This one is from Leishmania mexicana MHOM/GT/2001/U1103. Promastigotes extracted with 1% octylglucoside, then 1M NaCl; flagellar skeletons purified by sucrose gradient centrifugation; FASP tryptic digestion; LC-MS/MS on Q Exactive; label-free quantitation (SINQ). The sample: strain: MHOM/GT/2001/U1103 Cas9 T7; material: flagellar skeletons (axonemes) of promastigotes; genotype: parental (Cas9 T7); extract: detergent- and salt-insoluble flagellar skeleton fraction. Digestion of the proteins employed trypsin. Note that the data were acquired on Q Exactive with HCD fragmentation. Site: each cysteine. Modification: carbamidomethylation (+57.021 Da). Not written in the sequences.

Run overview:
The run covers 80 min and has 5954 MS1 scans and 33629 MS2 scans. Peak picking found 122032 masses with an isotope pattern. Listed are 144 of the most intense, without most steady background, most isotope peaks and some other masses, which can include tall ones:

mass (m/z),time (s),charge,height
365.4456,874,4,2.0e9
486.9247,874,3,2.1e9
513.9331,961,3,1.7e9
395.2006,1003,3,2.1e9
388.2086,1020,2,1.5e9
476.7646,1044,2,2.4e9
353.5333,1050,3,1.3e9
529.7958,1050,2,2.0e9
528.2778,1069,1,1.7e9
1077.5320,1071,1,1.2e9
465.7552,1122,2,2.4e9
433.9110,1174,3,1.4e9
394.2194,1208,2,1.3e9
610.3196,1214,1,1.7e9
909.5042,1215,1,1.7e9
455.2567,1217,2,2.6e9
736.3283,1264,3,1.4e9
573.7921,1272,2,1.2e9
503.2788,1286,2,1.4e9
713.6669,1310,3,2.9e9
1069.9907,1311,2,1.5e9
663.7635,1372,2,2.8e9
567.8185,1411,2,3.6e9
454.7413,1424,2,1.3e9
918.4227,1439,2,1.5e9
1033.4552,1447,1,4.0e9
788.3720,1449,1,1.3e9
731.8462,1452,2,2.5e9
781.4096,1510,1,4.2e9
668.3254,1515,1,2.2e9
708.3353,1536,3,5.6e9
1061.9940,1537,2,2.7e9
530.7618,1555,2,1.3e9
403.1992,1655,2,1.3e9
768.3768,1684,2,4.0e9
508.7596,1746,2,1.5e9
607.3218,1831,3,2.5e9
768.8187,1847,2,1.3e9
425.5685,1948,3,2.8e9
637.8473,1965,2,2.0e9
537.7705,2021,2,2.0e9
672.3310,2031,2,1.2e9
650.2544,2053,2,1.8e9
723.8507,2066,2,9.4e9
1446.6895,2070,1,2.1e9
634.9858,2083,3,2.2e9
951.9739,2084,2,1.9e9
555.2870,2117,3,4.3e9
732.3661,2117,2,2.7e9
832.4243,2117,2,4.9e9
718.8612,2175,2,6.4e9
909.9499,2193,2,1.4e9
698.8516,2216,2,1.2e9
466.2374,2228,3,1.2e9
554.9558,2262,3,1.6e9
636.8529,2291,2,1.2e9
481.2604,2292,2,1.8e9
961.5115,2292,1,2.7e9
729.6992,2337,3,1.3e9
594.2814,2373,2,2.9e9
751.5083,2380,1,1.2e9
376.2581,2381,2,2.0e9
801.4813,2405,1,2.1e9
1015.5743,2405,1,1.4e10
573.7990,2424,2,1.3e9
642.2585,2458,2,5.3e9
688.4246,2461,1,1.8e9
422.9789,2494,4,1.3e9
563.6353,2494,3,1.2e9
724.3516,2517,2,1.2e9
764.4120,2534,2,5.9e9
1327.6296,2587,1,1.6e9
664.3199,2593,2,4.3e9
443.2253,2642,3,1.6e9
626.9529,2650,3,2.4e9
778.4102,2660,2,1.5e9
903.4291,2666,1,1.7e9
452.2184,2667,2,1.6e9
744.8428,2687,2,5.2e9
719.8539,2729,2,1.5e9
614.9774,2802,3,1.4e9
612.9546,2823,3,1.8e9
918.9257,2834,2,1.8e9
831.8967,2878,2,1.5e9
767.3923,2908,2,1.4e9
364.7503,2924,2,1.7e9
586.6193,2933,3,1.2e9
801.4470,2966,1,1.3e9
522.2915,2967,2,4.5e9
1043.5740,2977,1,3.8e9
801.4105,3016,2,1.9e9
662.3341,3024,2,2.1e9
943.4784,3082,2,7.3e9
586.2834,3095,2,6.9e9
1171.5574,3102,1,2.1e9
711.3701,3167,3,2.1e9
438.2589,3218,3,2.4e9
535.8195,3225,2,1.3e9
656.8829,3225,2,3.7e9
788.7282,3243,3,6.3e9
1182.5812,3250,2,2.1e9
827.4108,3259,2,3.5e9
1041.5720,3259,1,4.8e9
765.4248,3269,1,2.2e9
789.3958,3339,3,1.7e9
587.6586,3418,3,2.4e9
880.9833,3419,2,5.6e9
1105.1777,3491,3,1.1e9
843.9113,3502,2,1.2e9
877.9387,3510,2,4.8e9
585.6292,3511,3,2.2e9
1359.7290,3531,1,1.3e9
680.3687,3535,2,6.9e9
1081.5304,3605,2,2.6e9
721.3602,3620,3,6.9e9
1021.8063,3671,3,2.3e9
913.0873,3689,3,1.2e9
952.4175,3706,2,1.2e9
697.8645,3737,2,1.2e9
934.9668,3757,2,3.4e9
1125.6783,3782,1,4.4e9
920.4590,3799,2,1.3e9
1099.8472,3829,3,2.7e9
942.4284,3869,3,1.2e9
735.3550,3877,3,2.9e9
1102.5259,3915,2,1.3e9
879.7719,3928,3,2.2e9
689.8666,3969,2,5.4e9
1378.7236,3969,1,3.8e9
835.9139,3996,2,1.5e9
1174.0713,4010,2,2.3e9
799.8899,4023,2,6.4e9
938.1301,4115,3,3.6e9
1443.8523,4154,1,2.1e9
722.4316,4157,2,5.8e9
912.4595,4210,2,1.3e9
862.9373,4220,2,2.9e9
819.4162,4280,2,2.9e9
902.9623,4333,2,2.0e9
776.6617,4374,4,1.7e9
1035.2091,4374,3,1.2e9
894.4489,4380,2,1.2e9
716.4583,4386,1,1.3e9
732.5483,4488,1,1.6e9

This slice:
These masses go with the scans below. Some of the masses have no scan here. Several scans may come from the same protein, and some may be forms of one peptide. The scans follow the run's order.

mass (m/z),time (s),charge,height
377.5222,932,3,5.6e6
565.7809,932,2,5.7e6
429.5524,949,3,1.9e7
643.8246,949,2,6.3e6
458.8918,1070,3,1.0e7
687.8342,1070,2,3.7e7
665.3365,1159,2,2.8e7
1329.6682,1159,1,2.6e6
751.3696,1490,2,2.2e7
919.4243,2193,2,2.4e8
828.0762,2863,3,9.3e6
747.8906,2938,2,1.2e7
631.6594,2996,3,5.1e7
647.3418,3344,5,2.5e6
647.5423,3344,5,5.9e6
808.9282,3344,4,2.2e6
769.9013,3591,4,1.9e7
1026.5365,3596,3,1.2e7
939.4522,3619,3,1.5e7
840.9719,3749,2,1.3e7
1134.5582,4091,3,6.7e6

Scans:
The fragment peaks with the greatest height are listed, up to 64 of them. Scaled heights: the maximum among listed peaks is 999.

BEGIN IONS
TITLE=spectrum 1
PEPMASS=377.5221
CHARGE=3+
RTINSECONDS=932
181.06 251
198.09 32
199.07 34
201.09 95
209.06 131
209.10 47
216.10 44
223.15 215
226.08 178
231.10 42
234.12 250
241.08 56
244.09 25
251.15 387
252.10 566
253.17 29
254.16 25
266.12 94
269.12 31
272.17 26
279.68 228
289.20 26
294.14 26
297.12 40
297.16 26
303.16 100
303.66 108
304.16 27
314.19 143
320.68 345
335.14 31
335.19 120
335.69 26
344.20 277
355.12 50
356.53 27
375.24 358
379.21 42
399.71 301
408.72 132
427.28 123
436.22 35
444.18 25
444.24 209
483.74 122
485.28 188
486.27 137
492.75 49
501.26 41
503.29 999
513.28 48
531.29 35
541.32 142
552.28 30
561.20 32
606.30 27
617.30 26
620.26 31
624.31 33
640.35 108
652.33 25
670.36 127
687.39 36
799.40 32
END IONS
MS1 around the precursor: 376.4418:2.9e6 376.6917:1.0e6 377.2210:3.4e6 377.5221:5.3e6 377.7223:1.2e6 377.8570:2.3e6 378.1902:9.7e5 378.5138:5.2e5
Proposed sequence: ENAEENLRR - 99%
Source protein: PDZ domain-containing protein (LMXM_04_0710, E9AK54)
Fragment ions:
216.10: a2
226.08: b2-H2O
244.09: b2
279.68: y4^2+
297.12: b3-H2O
314.19: y2-NH3
335.19: y5-H2O^2+
335.69: y5-NH3^2+
344.20: y5^2+
399.71: y6-H2O^2+
408.72: y6^2+
427.28: y3-NH3
444.24: y7^2+
492.75: y8-NH3^2+
501.26: y8^2+
513.28: internal ENLR
541.32: y4-NH3
670.36: y5-NH3
687.39: y5
799.40: y6-NH3

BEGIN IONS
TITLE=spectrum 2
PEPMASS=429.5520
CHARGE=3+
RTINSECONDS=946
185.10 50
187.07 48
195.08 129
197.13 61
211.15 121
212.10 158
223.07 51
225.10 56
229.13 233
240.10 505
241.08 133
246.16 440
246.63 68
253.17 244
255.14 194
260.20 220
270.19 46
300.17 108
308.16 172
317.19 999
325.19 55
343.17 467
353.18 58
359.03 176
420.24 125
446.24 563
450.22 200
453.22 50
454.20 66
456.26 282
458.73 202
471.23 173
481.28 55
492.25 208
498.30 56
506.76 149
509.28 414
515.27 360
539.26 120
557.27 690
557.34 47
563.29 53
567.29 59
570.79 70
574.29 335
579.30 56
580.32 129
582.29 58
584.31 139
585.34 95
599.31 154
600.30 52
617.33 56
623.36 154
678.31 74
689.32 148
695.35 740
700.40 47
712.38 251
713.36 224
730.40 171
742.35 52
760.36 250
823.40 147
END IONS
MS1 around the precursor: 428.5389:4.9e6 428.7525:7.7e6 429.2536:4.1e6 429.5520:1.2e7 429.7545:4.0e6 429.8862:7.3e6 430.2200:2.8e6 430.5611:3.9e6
Proposed sequence: EQLRADQEAAR - 99%
Source protein: PDZ domain-containing protein (LMXM_04_0710, E9AK54)
Fragment ions:
187.07: internal AD
229.13: y2-NH3
240.10: b2-H2O
241.08: b2-NH3
246.16: y2
255.14: b4-H2O^2+
270.19: internal LR
300.17: y3-NH3
317.19: y3
343.17: internal RAD
353.18: b3-H2O
446.24: y4
450.22: y8-NH3^2+
456.26: internal LRAD
458.73: y8^2+
471.23: internal RADQ
506.76: y9-NH3^2+
509.28: b4-H2O
515.27: y9^2+
557.27: y5-NH3
570.79: y10-NH3^2+
574.29: y5
579.30: y10^2+
580.32: b5-H2O
689.32: y6
695.35: b6-H2O
713.36: b6
742.35: y7-H2O
760.36: y7
823.40: b7-H2O

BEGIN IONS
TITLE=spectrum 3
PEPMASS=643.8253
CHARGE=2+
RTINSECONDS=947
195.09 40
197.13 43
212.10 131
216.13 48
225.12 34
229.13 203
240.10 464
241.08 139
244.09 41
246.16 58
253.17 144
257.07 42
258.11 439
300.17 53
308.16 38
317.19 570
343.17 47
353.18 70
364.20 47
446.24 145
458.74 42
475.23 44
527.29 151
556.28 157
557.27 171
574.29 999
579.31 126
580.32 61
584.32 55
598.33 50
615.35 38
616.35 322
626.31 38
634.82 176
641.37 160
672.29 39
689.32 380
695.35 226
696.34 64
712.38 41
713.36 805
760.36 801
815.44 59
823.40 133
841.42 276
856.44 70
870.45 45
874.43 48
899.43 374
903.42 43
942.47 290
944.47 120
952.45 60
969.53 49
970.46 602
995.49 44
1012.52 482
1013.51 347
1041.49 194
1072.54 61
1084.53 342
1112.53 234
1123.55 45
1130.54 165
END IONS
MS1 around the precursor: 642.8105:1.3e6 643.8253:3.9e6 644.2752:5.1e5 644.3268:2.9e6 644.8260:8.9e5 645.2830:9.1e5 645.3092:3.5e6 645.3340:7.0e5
The same neutral mass as scan 2, in a different charge state and at about the same time. Shared peaks include that scan's y2, y3, y4, y5, y6, y7, y8^2+ and y10^2+.
Proposed sequence: EQLRADQEAAR - 99%
Source protein: PDZ domain-containing protein (LMXM_04_0710, E9AK54)
Fragment ions:
229.13: y2-NH3
240.10: b2-H2O
241.08: b2-NH3
244.09: internal DQ
246.16: y2
258.11: b2
300.17: y3-NH3
317.19: y3
343.17: internal RAD
353.18: b3-H2O
446.24: y4
458.74: y8^2+
527.29: b4
556.28: y5-H2O
557.27: y5-NH3
574.29: y5
579.31: y10^2+
580.32: b5-H2O
598.33: b5
634.82: p-H2O^2+
672.29: y6-NH3
689.32: y6
695.35: b6-H2O
696.34: b6-NH3
713.36: b6
760.36: y7
823.40: b7-H2O
841.42: b7
899.43: y8-NH3
942.47: a8
952.45: b8-H2O
970.46: b8
1012.52: y9-NH3
1013.51: a9
1041.49: b9
1084.53: a10
1112.53: b10

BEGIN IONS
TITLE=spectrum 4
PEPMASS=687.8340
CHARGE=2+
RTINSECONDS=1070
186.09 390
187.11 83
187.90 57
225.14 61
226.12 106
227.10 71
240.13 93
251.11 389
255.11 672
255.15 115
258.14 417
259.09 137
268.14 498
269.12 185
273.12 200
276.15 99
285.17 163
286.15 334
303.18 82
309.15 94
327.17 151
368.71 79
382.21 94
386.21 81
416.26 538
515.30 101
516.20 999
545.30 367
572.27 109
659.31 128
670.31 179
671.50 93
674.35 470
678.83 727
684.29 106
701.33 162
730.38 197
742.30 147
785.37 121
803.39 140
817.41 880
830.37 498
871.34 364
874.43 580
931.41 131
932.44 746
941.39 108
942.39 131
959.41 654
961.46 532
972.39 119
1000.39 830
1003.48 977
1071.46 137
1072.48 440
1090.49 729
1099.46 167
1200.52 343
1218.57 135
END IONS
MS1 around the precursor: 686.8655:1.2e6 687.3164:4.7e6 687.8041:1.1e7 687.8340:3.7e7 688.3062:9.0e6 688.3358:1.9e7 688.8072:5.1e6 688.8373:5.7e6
Proposed sequence: QRESAEEELQR - 99%
Source protein: PDZ domain-containing protein (LMXM_04_0710, E9AK54)
Fragment ions:
259.09: internal EE
268.14: b2-NH3
285.17: b2
286.15: y2-NH3
303.18: y2
386.21: a3
416.26: y3
545.30: y4
572.27: b5
674.35: y5
678.83: p-H2O^2+
684.29: b6-NH3
701.33: b6
785.37: y6-H2O
803.39: y6
830.37: b7
874.43: y7
931.41: a8
941.39: b8-H2O
942.39: b8-NH3
959.41: b8
961.46: y8
1072.48: b9
1090.49: y9

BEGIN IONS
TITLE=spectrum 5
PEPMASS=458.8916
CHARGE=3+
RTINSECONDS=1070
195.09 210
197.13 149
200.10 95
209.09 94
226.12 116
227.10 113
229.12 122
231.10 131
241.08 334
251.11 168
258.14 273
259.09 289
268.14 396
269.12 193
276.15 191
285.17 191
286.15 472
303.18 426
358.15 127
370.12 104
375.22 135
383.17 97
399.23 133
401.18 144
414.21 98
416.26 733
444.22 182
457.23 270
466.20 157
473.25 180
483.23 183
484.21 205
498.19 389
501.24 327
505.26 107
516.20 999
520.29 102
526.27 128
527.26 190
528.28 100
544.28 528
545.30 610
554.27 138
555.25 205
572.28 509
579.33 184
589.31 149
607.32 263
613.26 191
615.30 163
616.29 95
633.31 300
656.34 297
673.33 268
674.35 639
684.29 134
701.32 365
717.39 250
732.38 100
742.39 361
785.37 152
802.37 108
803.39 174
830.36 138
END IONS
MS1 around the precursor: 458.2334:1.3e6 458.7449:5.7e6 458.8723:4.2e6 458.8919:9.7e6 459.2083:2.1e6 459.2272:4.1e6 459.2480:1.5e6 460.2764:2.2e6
Same neutral mass as scan 4, at another charge and at about the same time. Shared peaks include that scan's b5, b6, b7, y2, y3, y4, y5 and y6.
Proposed sequence: QRESAEEELQR - 99%
Source protein: PDZ domain-containing protein (LMXM_04_0710, E9AK54)
Fragment ions:
231.10: internal EE-CO
241.08: internal EE-H2O
259.09: internal EE
268.14: b2-NH3
285.17: b2
286.15: y2-NH3
303.18: y2
399.23: y3-NH3
414.21: b3
416.26: y3
444.22: internal RESA
473.25: a4
483.23: b4-H2O
484.21: b4-NH3
501.24: b4
528.28: y4-NH3
544.28: a5
545.30: y4
554.27: b5-H2O
555.25: b5-NH3
572.28: b5
656.34: y5-H2O
673.33: a6
674.35: y5
684.29: b6-NH3
701.32: b6
785.37: y6-H2O
802.37: a7
803.39: y6
830.36: b7

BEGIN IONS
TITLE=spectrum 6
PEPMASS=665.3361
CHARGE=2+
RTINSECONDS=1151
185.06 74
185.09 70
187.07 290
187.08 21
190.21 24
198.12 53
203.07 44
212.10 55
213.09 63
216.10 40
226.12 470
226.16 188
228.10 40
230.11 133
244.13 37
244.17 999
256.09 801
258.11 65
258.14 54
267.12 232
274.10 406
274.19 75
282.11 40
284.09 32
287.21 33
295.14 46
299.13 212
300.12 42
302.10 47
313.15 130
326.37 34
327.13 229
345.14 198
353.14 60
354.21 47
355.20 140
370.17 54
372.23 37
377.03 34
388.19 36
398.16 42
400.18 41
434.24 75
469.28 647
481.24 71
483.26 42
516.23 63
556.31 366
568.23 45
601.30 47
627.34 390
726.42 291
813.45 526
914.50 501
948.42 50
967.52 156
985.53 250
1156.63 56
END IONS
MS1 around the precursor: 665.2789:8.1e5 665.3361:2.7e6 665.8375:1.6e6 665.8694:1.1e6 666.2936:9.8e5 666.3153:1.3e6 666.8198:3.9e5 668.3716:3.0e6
Proposed sequence: ADSAATSVASPQPK - 99%
Source protein: PDZ domain-containing protein (LMXM_04_0710, E9AK54)
Fragment ions:
185.06: internal DS-H2O
185.09: internal SP
187.07: b2
198.12: internal PQ-CO
203.07: internal DS
212.10: internal SAA-H2O
226.12: internal PQ
226.16: y2-H2O
230.11: internal SAA
244.13: internal AAT
244.17: y2
256.09: b3-H2O
258.14: internal SVA
274.10: b3
295.14: internal SPQ-H2O
313.15: internal SPQ
327.13: b4-H2O
345.14: b4
354.21: y3-H2O
355.20: y3-NH3
372.23: y3
398.16: b5-H2O
469.28: y4
556.31: y5
627.34: y6
726.42: y7
813.45: y8
914.50: y9
967.52: y10-H2O
985.53: y10

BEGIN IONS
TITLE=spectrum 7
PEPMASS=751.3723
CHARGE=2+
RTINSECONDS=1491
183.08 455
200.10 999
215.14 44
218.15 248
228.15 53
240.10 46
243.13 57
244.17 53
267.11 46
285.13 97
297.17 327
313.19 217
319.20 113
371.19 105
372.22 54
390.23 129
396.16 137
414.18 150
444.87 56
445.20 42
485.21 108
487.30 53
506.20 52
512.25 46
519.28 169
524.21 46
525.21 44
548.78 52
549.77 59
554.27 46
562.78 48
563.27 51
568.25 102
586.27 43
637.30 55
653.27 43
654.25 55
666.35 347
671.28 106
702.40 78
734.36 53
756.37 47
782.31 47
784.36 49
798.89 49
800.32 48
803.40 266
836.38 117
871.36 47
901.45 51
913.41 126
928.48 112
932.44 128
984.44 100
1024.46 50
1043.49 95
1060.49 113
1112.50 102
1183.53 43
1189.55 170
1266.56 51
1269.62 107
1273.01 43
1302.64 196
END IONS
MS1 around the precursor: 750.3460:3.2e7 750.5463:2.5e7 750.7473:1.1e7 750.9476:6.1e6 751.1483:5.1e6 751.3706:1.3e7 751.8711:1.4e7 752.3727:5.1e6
Proposed sequence: AQLEQEHFEATAK - 99%
Source protein: PDZ domain-containing protein (LMXM_04_0710, E9AK54)
Fragment ions:
183.08: b2-NH3
200.10: b2
215.14: internal LE-CO
218.15: y2
243.13: internal LE
267.11: internal EH
285.13: internal HF
313.19: b3
319.20: y3
371.19: internal QLE
372.22: y4-H2O
390.23: y4
396.16: internal EHF-H2O
414.18: internal EHF
485.21: internal HFEA
519.28: y5
524.21: internal EQEH
586.27: y10-H2O^2+
666.35: y6
803.40: y7
836.38: b7
932.44: y8
1043.49: y9-NH3
1060.49: y9
1112.50: b9
1183.53: b10
1189.55: y10
1266.56: b11-H2O
1302.64: y11

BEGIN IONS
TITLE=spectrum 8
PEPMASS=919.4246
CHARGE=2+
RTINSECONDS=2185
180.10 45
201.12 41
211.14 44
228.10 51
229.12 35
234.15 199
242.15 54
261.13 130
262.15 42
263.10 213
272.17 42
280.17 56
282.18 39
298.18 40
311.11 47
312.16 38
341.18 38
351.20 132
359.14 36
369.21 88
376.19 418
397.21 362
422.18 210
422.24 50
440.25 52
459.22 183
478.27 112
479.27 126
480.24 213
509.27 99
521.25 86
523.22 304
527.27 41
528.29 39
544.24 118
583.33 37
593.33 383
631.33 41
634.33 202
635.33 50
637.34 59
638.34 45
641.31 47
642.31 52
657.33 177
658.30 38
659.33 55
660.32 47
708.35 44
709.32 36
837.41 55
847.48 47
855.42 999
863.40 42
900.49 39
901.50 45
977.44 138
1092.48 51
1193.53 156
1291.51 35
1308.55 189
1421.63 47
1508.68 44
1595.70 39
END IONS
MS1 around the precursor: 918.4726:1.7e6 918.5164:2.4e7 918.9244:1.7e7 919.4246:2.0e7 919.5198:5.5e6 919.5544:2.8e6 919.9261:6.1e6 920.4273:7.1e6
Proposed sequence: AVASSLDTDNNDLVCSR with an M+1 precursor - 99%
Source protein: PDZ domain-containing protein (LMXM_04_0710, E9AK54)
Fragment ions:
242.15: b3
262.15: y2
422.18: y3
521.25: y4
634.33: y5
863.40: y7
977.44: y8
1092.48: y9
1193.53: y10
1291.51: y11-NH3
1308.55: y11
1421.63: y12
1508.68: y13
1595.70: y14

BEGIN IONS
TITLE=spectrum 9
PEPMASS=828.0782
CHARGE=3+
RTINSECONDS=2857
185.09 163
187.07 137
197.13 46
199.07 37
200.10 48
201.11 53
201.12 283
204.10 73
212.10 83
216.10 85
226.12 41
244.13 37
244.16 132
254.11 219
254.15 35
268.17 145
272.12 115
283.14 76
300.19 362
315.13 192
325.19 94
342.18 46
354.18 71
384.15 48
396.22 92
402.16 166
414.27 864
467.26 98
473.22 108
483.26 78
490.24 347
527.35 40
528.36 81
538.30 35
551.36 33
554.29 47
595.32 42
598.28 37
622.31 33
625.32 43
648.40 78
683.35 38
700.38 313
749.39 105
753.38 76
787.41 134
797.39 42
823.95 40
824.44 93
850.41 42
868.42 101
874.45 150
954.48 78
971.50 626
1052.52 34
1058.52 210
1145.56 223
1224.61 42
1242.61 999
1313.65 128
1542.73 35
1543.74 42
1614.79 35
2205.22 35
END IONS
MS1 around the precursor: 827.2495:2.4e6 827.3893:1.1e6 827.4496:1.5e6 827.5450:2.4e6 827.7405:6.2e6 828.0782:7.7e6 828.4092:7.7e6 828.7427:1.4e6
Proposed sequence: DAQSPVGAAAAGATAPSSPSSPLPMSR with an M+1 precursor - 99%
Source protein: PDZ domain-containing protein (LMXM_04_0710, E9AK54)
Fragment ions:
185.09: internal SP
187.07: b2
197.13: internal PV
200.10: internal AQ
216.10: internal QS
226.12: internal ATA-H2O
244.13: internal ATA
254.11: internal PSS-H2O
254.15: internal PVG
272.12: internal PSS
315.13: b3
325.19: internal PVGA
342.18: y6-NH3^2+
384.15: b4-H2O
396.22: internal PVGAA
402.16: b4
467.26: internal PVGAAA
473.22: y4-NH3
490.24: y4
598.28: b6
683.35: y6-NH3
700.38: y6
787.41: y7
797.39: b9
850.41: b10-H2O
868.42: b10
874.45: y8
954.48: y9-NH3
971.50: y9
1058.52: y10
1145.56: y11
1224.61: y12-H2O
1242.61: y12
1313.65: y13

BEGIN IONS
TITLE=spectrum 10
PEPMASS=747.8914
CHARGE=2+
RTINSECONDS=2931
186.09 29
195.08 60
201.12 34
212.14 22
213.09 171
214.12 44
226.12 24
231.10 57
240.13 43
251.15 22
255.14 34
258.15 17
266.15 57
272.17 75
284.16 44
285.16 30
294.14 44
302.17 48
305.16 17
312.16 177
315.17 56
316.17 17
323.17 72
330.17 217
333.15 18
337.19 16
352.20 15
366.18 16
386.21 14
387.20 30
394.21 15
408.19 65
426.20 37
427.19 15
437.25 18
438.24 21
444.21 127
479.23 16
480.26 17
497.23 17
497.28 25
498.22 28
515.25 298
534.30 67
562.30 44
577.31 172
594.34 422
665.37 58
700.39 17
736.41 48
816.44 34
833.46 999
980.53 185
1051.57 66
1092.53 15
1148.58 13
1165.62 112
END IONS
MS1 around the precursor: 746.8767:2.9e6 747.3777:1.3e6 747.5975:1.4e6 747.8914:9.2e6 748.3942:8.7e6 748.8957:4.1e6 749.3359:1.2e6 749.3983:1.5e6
Proposed sequence: (ac)-STVNAFPAAPPQPR - 99%
Source protein: PDZ domain-containing protein (LMXM_04_0710, E9AK54)
Fragment ions:
186.09: internal NA
201.12: internal TV
213.09: b2-H2O
214.12: internal VN
226.12: internal PQ
231.10: b2
240.13: internal PAA
255.14: y2-NH3
266.15: internal APP
272.17: y2
285.16: internal VNA
302.17: a3
312.16: b3-H2O
315.17: internal TVN
316.17: internal AFP
323.17: internal PPQ
330.17: b3
333.15: internal NAF
337.19: internal PAAP
386.21: internal TVNA
387.20: internal AFPA
394.21: internal APPQ
426.20: b4-H2O
427.19: b4-NH3
444.21: b4
480.26: y4-NH3
497.28: y4
498.22: b5-NH3
515.25: b5
562.30: internal PAAPPQ
577.31: y5-NH3
594.34: y5
665.37: y6
736.41: y7
833.46: y8
980.53: y9
1051.57: y10
1148.58: y11-NH3
1165.62: y11

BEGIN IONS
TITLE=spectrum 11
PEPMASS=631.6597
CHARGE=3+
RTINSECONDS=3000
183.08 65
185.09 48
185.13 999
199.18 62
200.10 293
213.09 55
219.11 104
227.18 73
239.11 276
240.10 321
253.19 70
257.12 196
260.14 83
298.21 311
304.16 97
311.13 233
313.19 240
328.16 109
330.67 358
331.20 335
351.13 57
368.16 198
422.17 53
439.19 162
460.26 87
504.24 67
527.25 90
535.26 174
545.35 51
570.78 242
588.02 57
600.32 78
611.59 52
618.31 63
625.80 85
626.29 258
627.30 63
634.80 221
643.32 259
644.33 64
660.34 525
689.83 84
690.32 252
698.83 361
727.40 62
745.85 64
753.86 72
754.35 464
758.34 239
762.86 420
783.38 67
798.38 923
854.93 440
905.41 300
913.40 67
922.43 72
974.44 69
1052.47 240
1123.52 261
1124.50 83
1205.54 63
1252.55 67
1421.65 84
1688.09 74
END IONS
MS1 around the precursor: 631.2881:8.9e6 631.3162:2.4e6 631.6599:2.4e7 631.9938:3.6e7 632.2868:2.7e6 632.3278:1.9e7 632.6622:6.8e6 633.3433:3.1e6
Proposed sequence: ALLAQQQAFFDAERER - 99%
Source protein: PDZ domain-containing protein (LMXM_04_0710, E9AK54)
Fragment ions:
185.13: b2
199.18: internal LL-CO
200.10: internal AQ
219.11: internal AF
227.18: internal LL
257.12: internal QQ
298.21: b3
304.16: y2
313.19: internal LAQ
328.16: internal AQQ
330.67: y5^2+
460.26: y3
535.26: y8^2+
570.78: y9^2+
625.80: y10-H2O^2+
626.29: y10-NH3^2+
634.80: y10^2+
643.32: y5-NH3
660.34: y5
689.83: y11-H2O^2+
690.32: y11-NH3^2+
698.83: y11^2+
753.86: y12-H2O^2+
754.35: y12-NH3^2+
758.34: y6-NH3
762.86: y12^2+
798.38: y13^2+
854.93: y14^2+
905.41: y7-NH3
922.43: y7
1052.47: y8-NH3
1123.52: y9-NH3

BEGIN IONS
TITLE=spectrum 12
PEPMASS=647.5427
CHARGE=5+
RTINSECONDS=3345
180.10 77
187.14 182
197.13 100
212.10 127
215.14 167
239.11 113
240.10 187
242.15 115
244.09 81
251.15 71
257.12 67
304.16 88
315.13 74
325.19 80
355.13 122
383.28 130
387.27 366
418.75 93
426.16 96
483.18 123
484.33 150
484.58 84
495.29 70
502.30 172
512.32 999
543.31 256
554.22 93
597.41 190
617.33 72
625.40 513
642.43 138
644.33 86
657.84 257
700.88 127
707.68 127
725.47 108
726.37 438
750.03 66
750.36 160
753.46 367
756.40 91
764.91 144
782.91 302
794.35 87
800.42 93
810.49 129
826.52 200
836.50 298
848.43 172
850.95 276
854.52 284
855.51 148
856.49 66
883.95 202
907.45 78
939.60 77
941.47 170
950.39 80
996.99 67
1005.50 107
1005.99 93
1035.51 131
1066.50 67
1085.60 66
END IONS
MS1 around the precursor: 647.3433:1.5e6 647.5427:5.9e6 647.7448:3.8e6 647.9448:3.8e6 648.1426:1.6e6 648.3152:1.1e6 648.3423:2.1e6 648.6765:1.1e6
Proposed sequence: RLLELQTLQQQDAMLHNDNVVRDDVLR with an M+1 precursor - 85%; else RLLELQTLQQQ(deam)DAMLHNDNVVRDDVLR - 5%
Source protein: PDZ domain-containing protein (LMXM_04_0710, E9AK54)
Fragment ions (first sequence):
187.14: internal TL-CO
197.13: internal TL-H2O
215.14: internal TL
242.15: internal LQ
244.09: internal QD
251.15: internal LH
257.12: internal QQ
315.13: internal QDA
383.28: b3
387.27: y3
418.75: b7-H2O^2+
484.33: a4
484.58: y12^3+
495.29: b4-NH3
502.30: y4
512.32: b4
543.31: y9^2+
597.41: a5
617.33: y5
625.40: b5
657.84: y11^2+
725.47: a6
726.37: y12^2+
753.46: b6
756.40: y6-NH3
782.91: y13^2+
826.52: a7
836.50: b7-H2O
848.43: y14^2+
854.52: b7
883.95: y15^2+
941.47: y16^2+
996.99: y17-NH3^2+
1005.50: y17^2+
1085.60: y9

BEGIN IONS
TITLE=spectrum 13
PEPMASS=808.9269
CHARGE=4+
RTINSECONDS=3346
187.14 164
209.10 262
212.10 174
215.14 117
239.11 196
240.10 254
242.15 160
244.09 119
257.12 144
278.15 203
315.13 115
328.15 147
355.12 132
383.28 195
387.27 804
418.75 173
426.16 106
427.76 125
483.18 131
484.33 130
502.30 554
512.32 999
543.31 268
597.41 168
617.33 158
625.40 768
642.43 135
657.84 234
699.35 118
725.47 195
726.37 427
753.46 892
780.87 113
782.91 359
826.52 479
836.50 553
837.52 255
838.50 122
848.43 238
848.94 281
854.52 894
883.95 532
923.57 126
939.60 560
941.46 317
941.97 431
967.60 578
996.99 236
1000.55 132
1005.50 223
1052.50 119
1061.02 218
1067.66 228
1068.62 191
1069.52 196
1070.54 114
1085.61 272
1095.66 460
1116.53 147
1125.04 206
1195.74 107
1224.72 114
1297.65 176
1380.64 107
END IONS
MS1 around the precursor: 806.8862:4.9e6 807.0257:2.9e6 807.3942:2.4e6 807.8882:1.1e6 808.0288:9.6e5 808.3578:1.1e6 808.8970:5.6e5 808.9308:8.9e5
Proposed sequence: RLLELQTLQQQDAMLHNDNVVRDDVLR - 99%
Source protein: PDZ domain-containing protein (LMXM_04_0710, E9AK54)
Fragment ions:
187.14: internal TL-CO
215.14: internal TL
242.15: internal LQ
244.09: internal QD
257.12: internal QQ
315.13: internal QDA
383.28: b3
387.27: y3
418.75: b7-H2O^2+
427.76: b7^2+
484.33: a4
502.30: y4
512.32: b4
543.31: y9^2+
597.41: a5
617.33: y5
625.40: b5
657.84: y11^2+
725.47: a6
726.37: y12^2+
753.46: b6
782.91: y13^2+
826.52: a7
836.50: b7-H2O
848.43: y14^2+
848.94: y14^2+ M+1
854.52: b7
883.95: y15^2+
939.60: a8
941.46: y16^2+
941.97: y16^2+ M+1
967.60: b8
996.99: y17-NH3^2+
1005.50: y17^2+
1061.02: y18-NH3^2+
1067.66: a9
1069.52: y18^2+
1085.61: y9
1095.66: b9
1125.04: y19-NH3^2+
1297.65: y11-NH3

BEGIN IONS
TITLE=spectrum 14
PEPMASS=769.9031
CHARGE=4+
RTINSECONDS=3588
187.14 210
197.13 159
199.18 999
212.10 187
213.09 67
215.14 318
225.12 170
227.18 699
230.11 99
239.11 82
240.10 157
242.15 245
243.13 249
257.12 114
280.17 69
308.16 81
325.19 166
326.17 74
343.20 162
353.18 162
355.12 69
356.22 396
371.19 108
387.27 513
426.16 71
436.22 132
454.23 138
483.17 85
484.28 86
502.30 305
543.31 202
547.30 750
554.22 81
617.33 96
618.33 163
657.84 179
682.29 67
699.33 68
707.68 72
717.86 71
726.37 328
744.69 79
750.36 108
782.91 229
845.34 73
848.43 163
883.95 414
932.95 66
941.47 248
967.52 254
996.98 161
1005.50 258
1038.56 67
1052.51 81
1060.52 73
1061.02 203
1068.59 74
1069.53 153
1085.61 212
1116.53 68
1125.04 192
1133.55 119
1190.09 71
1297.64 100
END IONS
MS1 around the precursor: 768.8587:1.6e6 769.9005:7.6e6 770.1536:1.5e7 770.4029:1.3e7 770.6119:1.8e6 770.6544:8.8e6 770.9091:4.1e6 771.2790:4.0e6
Against scan 13, the neutral mass is about 156.10 Da lighter. Recurring here: scan 13's y11^2+, y12^2+, y13^2+, y14^2+, y15^2+, y16^2+, y17^2+ and y18^2+. Moved by the same mass: that scan's b3 to 227.18 (b2 here), b4 to 356.22 (b3 here).
Proposed sequence: LLELQTLQQQDAMLHNDNVVRDDVLR - 99%
Source protein: PDZ domain-containing protein (LMXM_04_0710, E9AK54)
Fragment ions:
187.14: internal TL-CO
197.13: internal TL-H2O
199.18: a2
212.10: internal QT-H2O
215.14: internal TL
225.12: internal LE-H2O
227.18: b2
230.11: internal QT
242.15: internal LQ
243.13: internal LE
257.12: internal QQ
325.19: internal LQT-H2O
343.20: internal LQT
353.18: internal ELQ-H2O
356.22: b3
371.19: internal ELQ
387.27: y3
484.28: internal LELQ
502.30: y4
543.31: y9^2+
617.33: y5
657.84: y11^2+
717.86: y12-NH3^2+
726.37: y12^2+
782.91: y13^2+
848.43: y14^2+
883.95: y15^2+
932.95: y16-NH3^2+
941.47: y16^2+
996.98: y17-NH3^2+
1005.50: y17^2+
1060.52: y18-H2O^2+
1061.02: y18-NH3^2+
1069.53: y18^2+
1085.61: y9
1125.04: y19-NH3^2+
1133.55: y19^2+
1190.09: y20^2+
1297.64: y11-NH3

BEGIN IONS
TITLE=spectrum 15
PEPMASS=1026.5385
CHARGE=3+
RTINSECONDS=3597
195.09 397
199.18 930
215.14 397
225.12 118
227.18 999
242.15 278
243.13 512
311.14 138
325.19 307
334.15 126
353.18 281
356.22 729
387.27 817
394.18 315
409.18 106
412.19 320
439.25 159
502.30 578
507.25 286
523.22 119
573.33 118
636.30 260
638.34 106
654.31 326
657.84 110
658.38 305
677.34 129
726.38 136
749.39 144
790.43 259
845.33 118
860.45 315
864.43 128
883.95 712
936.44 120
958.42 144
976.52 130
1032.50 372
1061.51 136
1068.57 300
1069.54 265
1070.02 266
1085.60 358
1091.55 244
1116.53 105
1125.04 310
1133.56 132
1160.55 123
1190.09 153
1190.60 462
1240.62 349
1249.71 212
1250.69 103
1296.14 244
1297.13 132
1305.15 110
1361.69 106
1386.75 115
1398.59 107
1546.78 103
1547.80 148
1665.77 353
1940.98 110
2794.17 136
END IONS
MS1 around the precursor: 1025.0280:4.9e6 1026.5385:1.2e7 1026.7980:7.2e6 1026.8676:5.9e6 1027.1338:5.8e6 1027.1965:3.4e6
Proposed sequence: LLELQTLQQQDAMLHNDNVVRDDVLR with an M+1 precursor - 65%; else LLELQ(deam)TLQQQDAMLHNDNVVRDDVLR - 20%
Source protein: PDZ domain-containing protein (LMXM_04_0710, E9AK54)
Fragment ions (first sequence):
199.18: a2
215.14: internal TL
225.12: internal LE-H2O
227.18: b2
242.15: internal LQ
243.13: internal LE
356.22: b3
387.27: y3
502.30: y4
657.84: y11^2+
726.38: y12^2+
883.95: y15^2+
1068.57: y9-NH3
1069.54: y18^2+
1085.60: y9
1125.04: y19-NH3^2+
1133.56: y19^2+
1190.09: y20^2+
1190.60: y20^2+ M+1
1240.62: y21^2+
1296.14: y22-NH3^2+
1547.80: y13-NH3

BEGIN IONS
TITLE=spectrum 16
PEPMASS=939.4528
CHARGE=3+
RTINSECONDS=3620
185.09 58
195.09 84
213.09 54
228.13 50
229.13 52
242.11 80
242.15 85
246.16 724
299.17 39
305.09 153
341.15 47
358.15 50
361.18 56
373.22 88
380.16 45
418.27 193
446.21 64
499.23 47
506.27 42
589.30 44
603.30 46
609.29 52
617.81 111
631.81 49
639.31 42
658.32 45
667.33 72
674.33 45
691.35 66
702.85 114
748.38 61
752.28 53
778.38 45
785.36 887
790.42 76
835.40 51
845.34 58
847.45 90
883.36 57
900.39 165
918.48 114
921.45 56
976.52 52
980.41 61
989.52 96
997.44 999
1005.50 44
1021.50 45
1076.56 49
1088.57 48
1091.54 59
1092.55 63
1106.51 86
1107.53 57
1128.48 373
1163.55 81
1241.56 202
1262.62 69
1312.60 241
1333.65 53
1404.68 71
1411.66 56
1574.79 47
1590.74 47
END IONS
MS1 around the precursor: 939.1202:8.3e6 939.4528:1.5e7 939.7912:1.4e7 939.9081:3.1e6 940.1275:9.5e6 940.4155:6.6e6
Proposed sequence: GPSSSPLSHAGQGVAAVAIMPDGGFYDAR with an M+1 precursor - 99%
Source protein: PDZ domain-containing protein (LMXM_04_0710, E9AK54)
Fragment ions:
185.09: internal PS
213.09: internal PD
228.13: internal GVA
229.13: y2-NH3
242.11: b3
242.15: internal VAA
246.16: y2
299.17: internal GVAA
361.18: y3
499.23: y9^2+
506.27: internal PLSHA
631.81: b14^2+
658.32: b15-H2O^2+
667.33: b15^2+
702.85: b16^2+
785.36: y7
883.36: y8-NH3
900.39: y8
921.45: b10
980.41: y9-NH3
997.44: y9
1106.51: b12
1128.48: y10
1163.55: b13
1241.56: y11
1262.62: b14
1312.60: y12
1333.65: b15
1404.68: b16
1411.66: y13
1574.79: b18

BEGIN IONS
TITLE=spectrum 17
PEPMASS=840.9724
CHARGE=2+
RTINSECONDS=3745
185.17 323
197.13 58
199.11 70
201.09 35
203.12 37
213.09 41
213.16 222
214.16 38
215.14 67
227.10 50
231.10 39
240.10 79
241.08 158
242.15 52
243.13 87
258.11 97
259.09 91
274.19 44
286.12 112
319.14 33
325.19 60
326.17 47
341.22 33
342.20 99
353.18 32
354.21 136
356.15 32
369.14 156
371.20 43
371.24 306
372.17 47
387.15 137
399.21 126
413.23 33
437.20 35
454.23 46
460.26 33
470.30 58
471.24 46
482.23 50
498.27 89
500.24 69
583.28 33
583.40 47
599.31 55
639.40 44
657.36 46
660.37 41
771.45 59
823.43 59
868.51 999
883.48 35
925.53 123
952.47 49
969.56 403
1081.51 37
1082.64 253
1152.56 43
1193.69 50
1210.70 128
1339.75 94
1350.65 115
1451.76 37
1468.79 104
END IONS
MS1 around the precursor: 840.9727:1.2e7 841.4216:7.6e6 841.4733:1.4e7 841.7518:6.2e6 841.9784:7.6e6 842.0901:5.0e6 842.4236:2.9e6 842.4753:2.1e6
Proposed sequence: VIEEQLTPGMLVPVR - 99%
Source protein: PDZ domain-containing protein (LMXM_04_0710, E9AK54)
Fragment ions:
185.17: a2
197.13: internal VP
199.11: internal TP
213.16: b2
214.16: internal QL-CO
215.14: internal LT
231.10: internal EE-CO
240.10: internal EQ-H2O
241.08: internal EE-H2O
242.15: internal QL
243.13: internal IE
258.11: internal EQ
259.09: internal EE
274.19: y2
286.12: internal PGM
342.20: b3
354.21: y3-NH3
369.14: internal EEQ-H2O
371.24: y3
387.15: internal EEQ
399.21: internal PGML
470.30: y4
471.24: b4
498.27: internal PGMLV
500.24: internal IEEQ
583.40: y5
599.31: b5
771.45: y7
868.51: y8
969.56: y9
1082.64: y10
1210.70: y11
1339.75: y12
1451.76: y13-NH3
1468.79: y13
Probable co-eluting peptide: VMEALAGTNVSVPTAEEYSLGEVR, 3+, precursor 841.42. Ions: y4 460.26, y6 660.37, y7 823.43, y8 952.47, y9 1081.51, y10 1152.56, y12 1350.65

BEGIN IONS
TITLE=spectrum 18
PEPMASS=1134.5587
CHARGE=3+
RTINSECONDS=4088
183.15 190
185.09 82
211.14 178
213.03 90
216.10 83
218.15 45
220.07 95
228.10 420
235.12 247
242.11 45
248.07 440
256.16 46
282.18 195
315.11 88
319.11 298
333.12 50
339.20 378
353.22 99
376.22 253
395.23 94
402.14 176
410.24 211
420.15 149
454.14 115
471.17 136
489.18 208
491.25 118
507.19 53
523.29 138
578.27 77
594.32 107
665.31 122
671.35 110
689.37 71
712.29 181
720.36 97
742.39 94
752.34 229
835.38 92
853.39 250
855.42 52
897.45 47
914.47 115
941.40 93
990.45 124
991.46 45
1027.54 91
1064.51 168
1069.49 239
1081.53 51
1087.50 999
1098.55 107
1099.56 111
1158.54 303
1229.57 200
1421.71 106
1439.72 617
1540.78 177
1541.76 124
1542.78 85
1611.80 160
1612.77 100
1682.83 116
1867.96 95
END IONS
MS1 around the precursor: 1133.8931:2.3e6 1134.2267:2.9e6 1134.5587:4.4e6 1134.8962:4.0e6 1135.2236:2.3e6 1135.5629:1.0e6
Proposed sequence: SCATSPSPLQAFNTAALAATPLAAPHTSSSN(deam)GTAK with an M+2 precursor - 90%
Source protein: PDZ domain-containing protein (LMXM_04_0710, E9AK54)
Fragment ions:
183.15: internal PL-CO
185.09: internal SP
211.14: internal PL
216.10: internal NT
218.15: y2
220.07: a2
235.12: internal PH
248.07: b2
256.16: internal AAL
282.18: internal PLA
315.11: internal CAT-H2O
319.11: b3
333.12: internal CAT
339.20: internal PLQ
353.22: internal PLAA
376.22: y4
395.23: internal PSPL
402.14: b4-H2O
410.24: internal PLQA
420.15: b4
489.18: b5-H2O
491.25: y5
507.19: b5
523.29: internal PSPLQ
578.27: y6
594.32: internal PSPLQA
665.31: y7
671.35: internal PLQAFN
720.36: y15^2+
752.34: y8
835.38: y9-H2O
853.39: y9
990.45: y10
1069.49: y11-H2O
1087.50: y11
1158.54: y12
1229.57: y13
1421.71: y15-H2O
1439.72: y15
1611.80: y17
1682.83: y18

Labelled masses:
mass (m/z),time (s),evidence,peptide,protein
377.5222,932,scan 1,ENAEENLRR,PDZ domain-containing protein (E9AK54)
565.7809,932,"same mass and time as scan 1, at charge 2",ENAEENLRR,PDZ domain-containing protein (E9AK54)
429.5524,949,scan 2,EQLRADQEAAR,PDZ domain-containing protein (E9AK54)
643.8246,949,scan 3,EQLRADQEAAR,PDZ domain-containing protein (E9AK54)
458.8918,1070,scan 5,QRESAEEELQR,PDZ domain-containing protein (E9AK54)
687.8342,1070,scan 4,QRESAEEELQR,PDZ domain-containing protein (E9AK54)
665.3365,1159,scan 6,ADSAATSVASPQPK,PDZ domain-containing protein (E9AK54)
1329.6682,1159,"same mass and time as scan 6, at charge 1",ADSAATSVASPQPK,PDZ domain-containing protein (E9AK54)
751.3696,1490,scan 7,AQLEQEHFEATAK,PDZ domain-containing protein (E9AK54)
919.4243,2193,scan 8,AVASSLDTDNNDLVCSR with an M+1 precursor,PDZ domain-containing protein (E9AK54)
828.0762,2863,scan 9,DAQSPVGAAAAGATAPSSPSSPLPMSR with an M+1 precursor,PDZ domain-containing protein (E9AK54)
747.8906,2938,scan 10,(ac)-STVNAFPAAPPQPR,PDZ domain-containing protein (E9AK54)
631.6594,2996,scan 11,ALLAQQQAFFDAERER,PDZ domain-containing protein (E9AK54)
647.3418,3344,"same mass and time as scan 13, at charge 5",RLLELQTLQQQDAMLHNDNVVRDDVLR,PDZ domain-containing protein (E9AK54)
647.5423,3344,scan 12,RLLELQTLQQQDAMLHNDNVVRDDVLR with an M+1 precursor,PDZ domain-containing protein (E9AK54)
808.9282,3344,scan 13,RLLELQTLQQQDAMLHNDNVVRDDVLR,PDZ domain-containing protein (E9AK54)
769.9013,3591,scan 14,LLELQTLQQQDAMLHNDNVVRDDVLR,PDZ domain-containing protein (E9AK54)
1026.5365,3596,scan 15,LLELQTLQQQDAMLHNDNVVRDDVLR with an M+1 precursor (uncertain),PDZ domain-containing protein (E9AK54)
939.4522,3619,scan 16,GPSSSPLSHAGQGVAAVAIMPDGGFYDAR with an M+1 precursor,PDZ domain-containing protein (E9AK54)
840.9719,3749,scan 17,VIEEQLTPGMLVPVR,PDZ domain-containing protein (E9AK54)
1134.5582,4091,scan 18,SCATSPSPLQAFNTAALAATPLAAPHTSSSN(deam)GTAK with an M+2 precursor,PDZ domain-containing protein (E9AK54)

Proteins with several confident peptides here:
- Scans 1, 2, 3, 4, 5, 6, 7, 8, 9, 10, 11, 12, 13, 14, 15, 16, 17 and 18: 14 peptides of PDZ domain-containing protein (LMXM_04_0710, E9AK54). These scans cover residues 2-15, 124-150, 153-179, 202-212, 250-260, 274-302, 411-465, 648-696 and 760-774 of its 794 residues.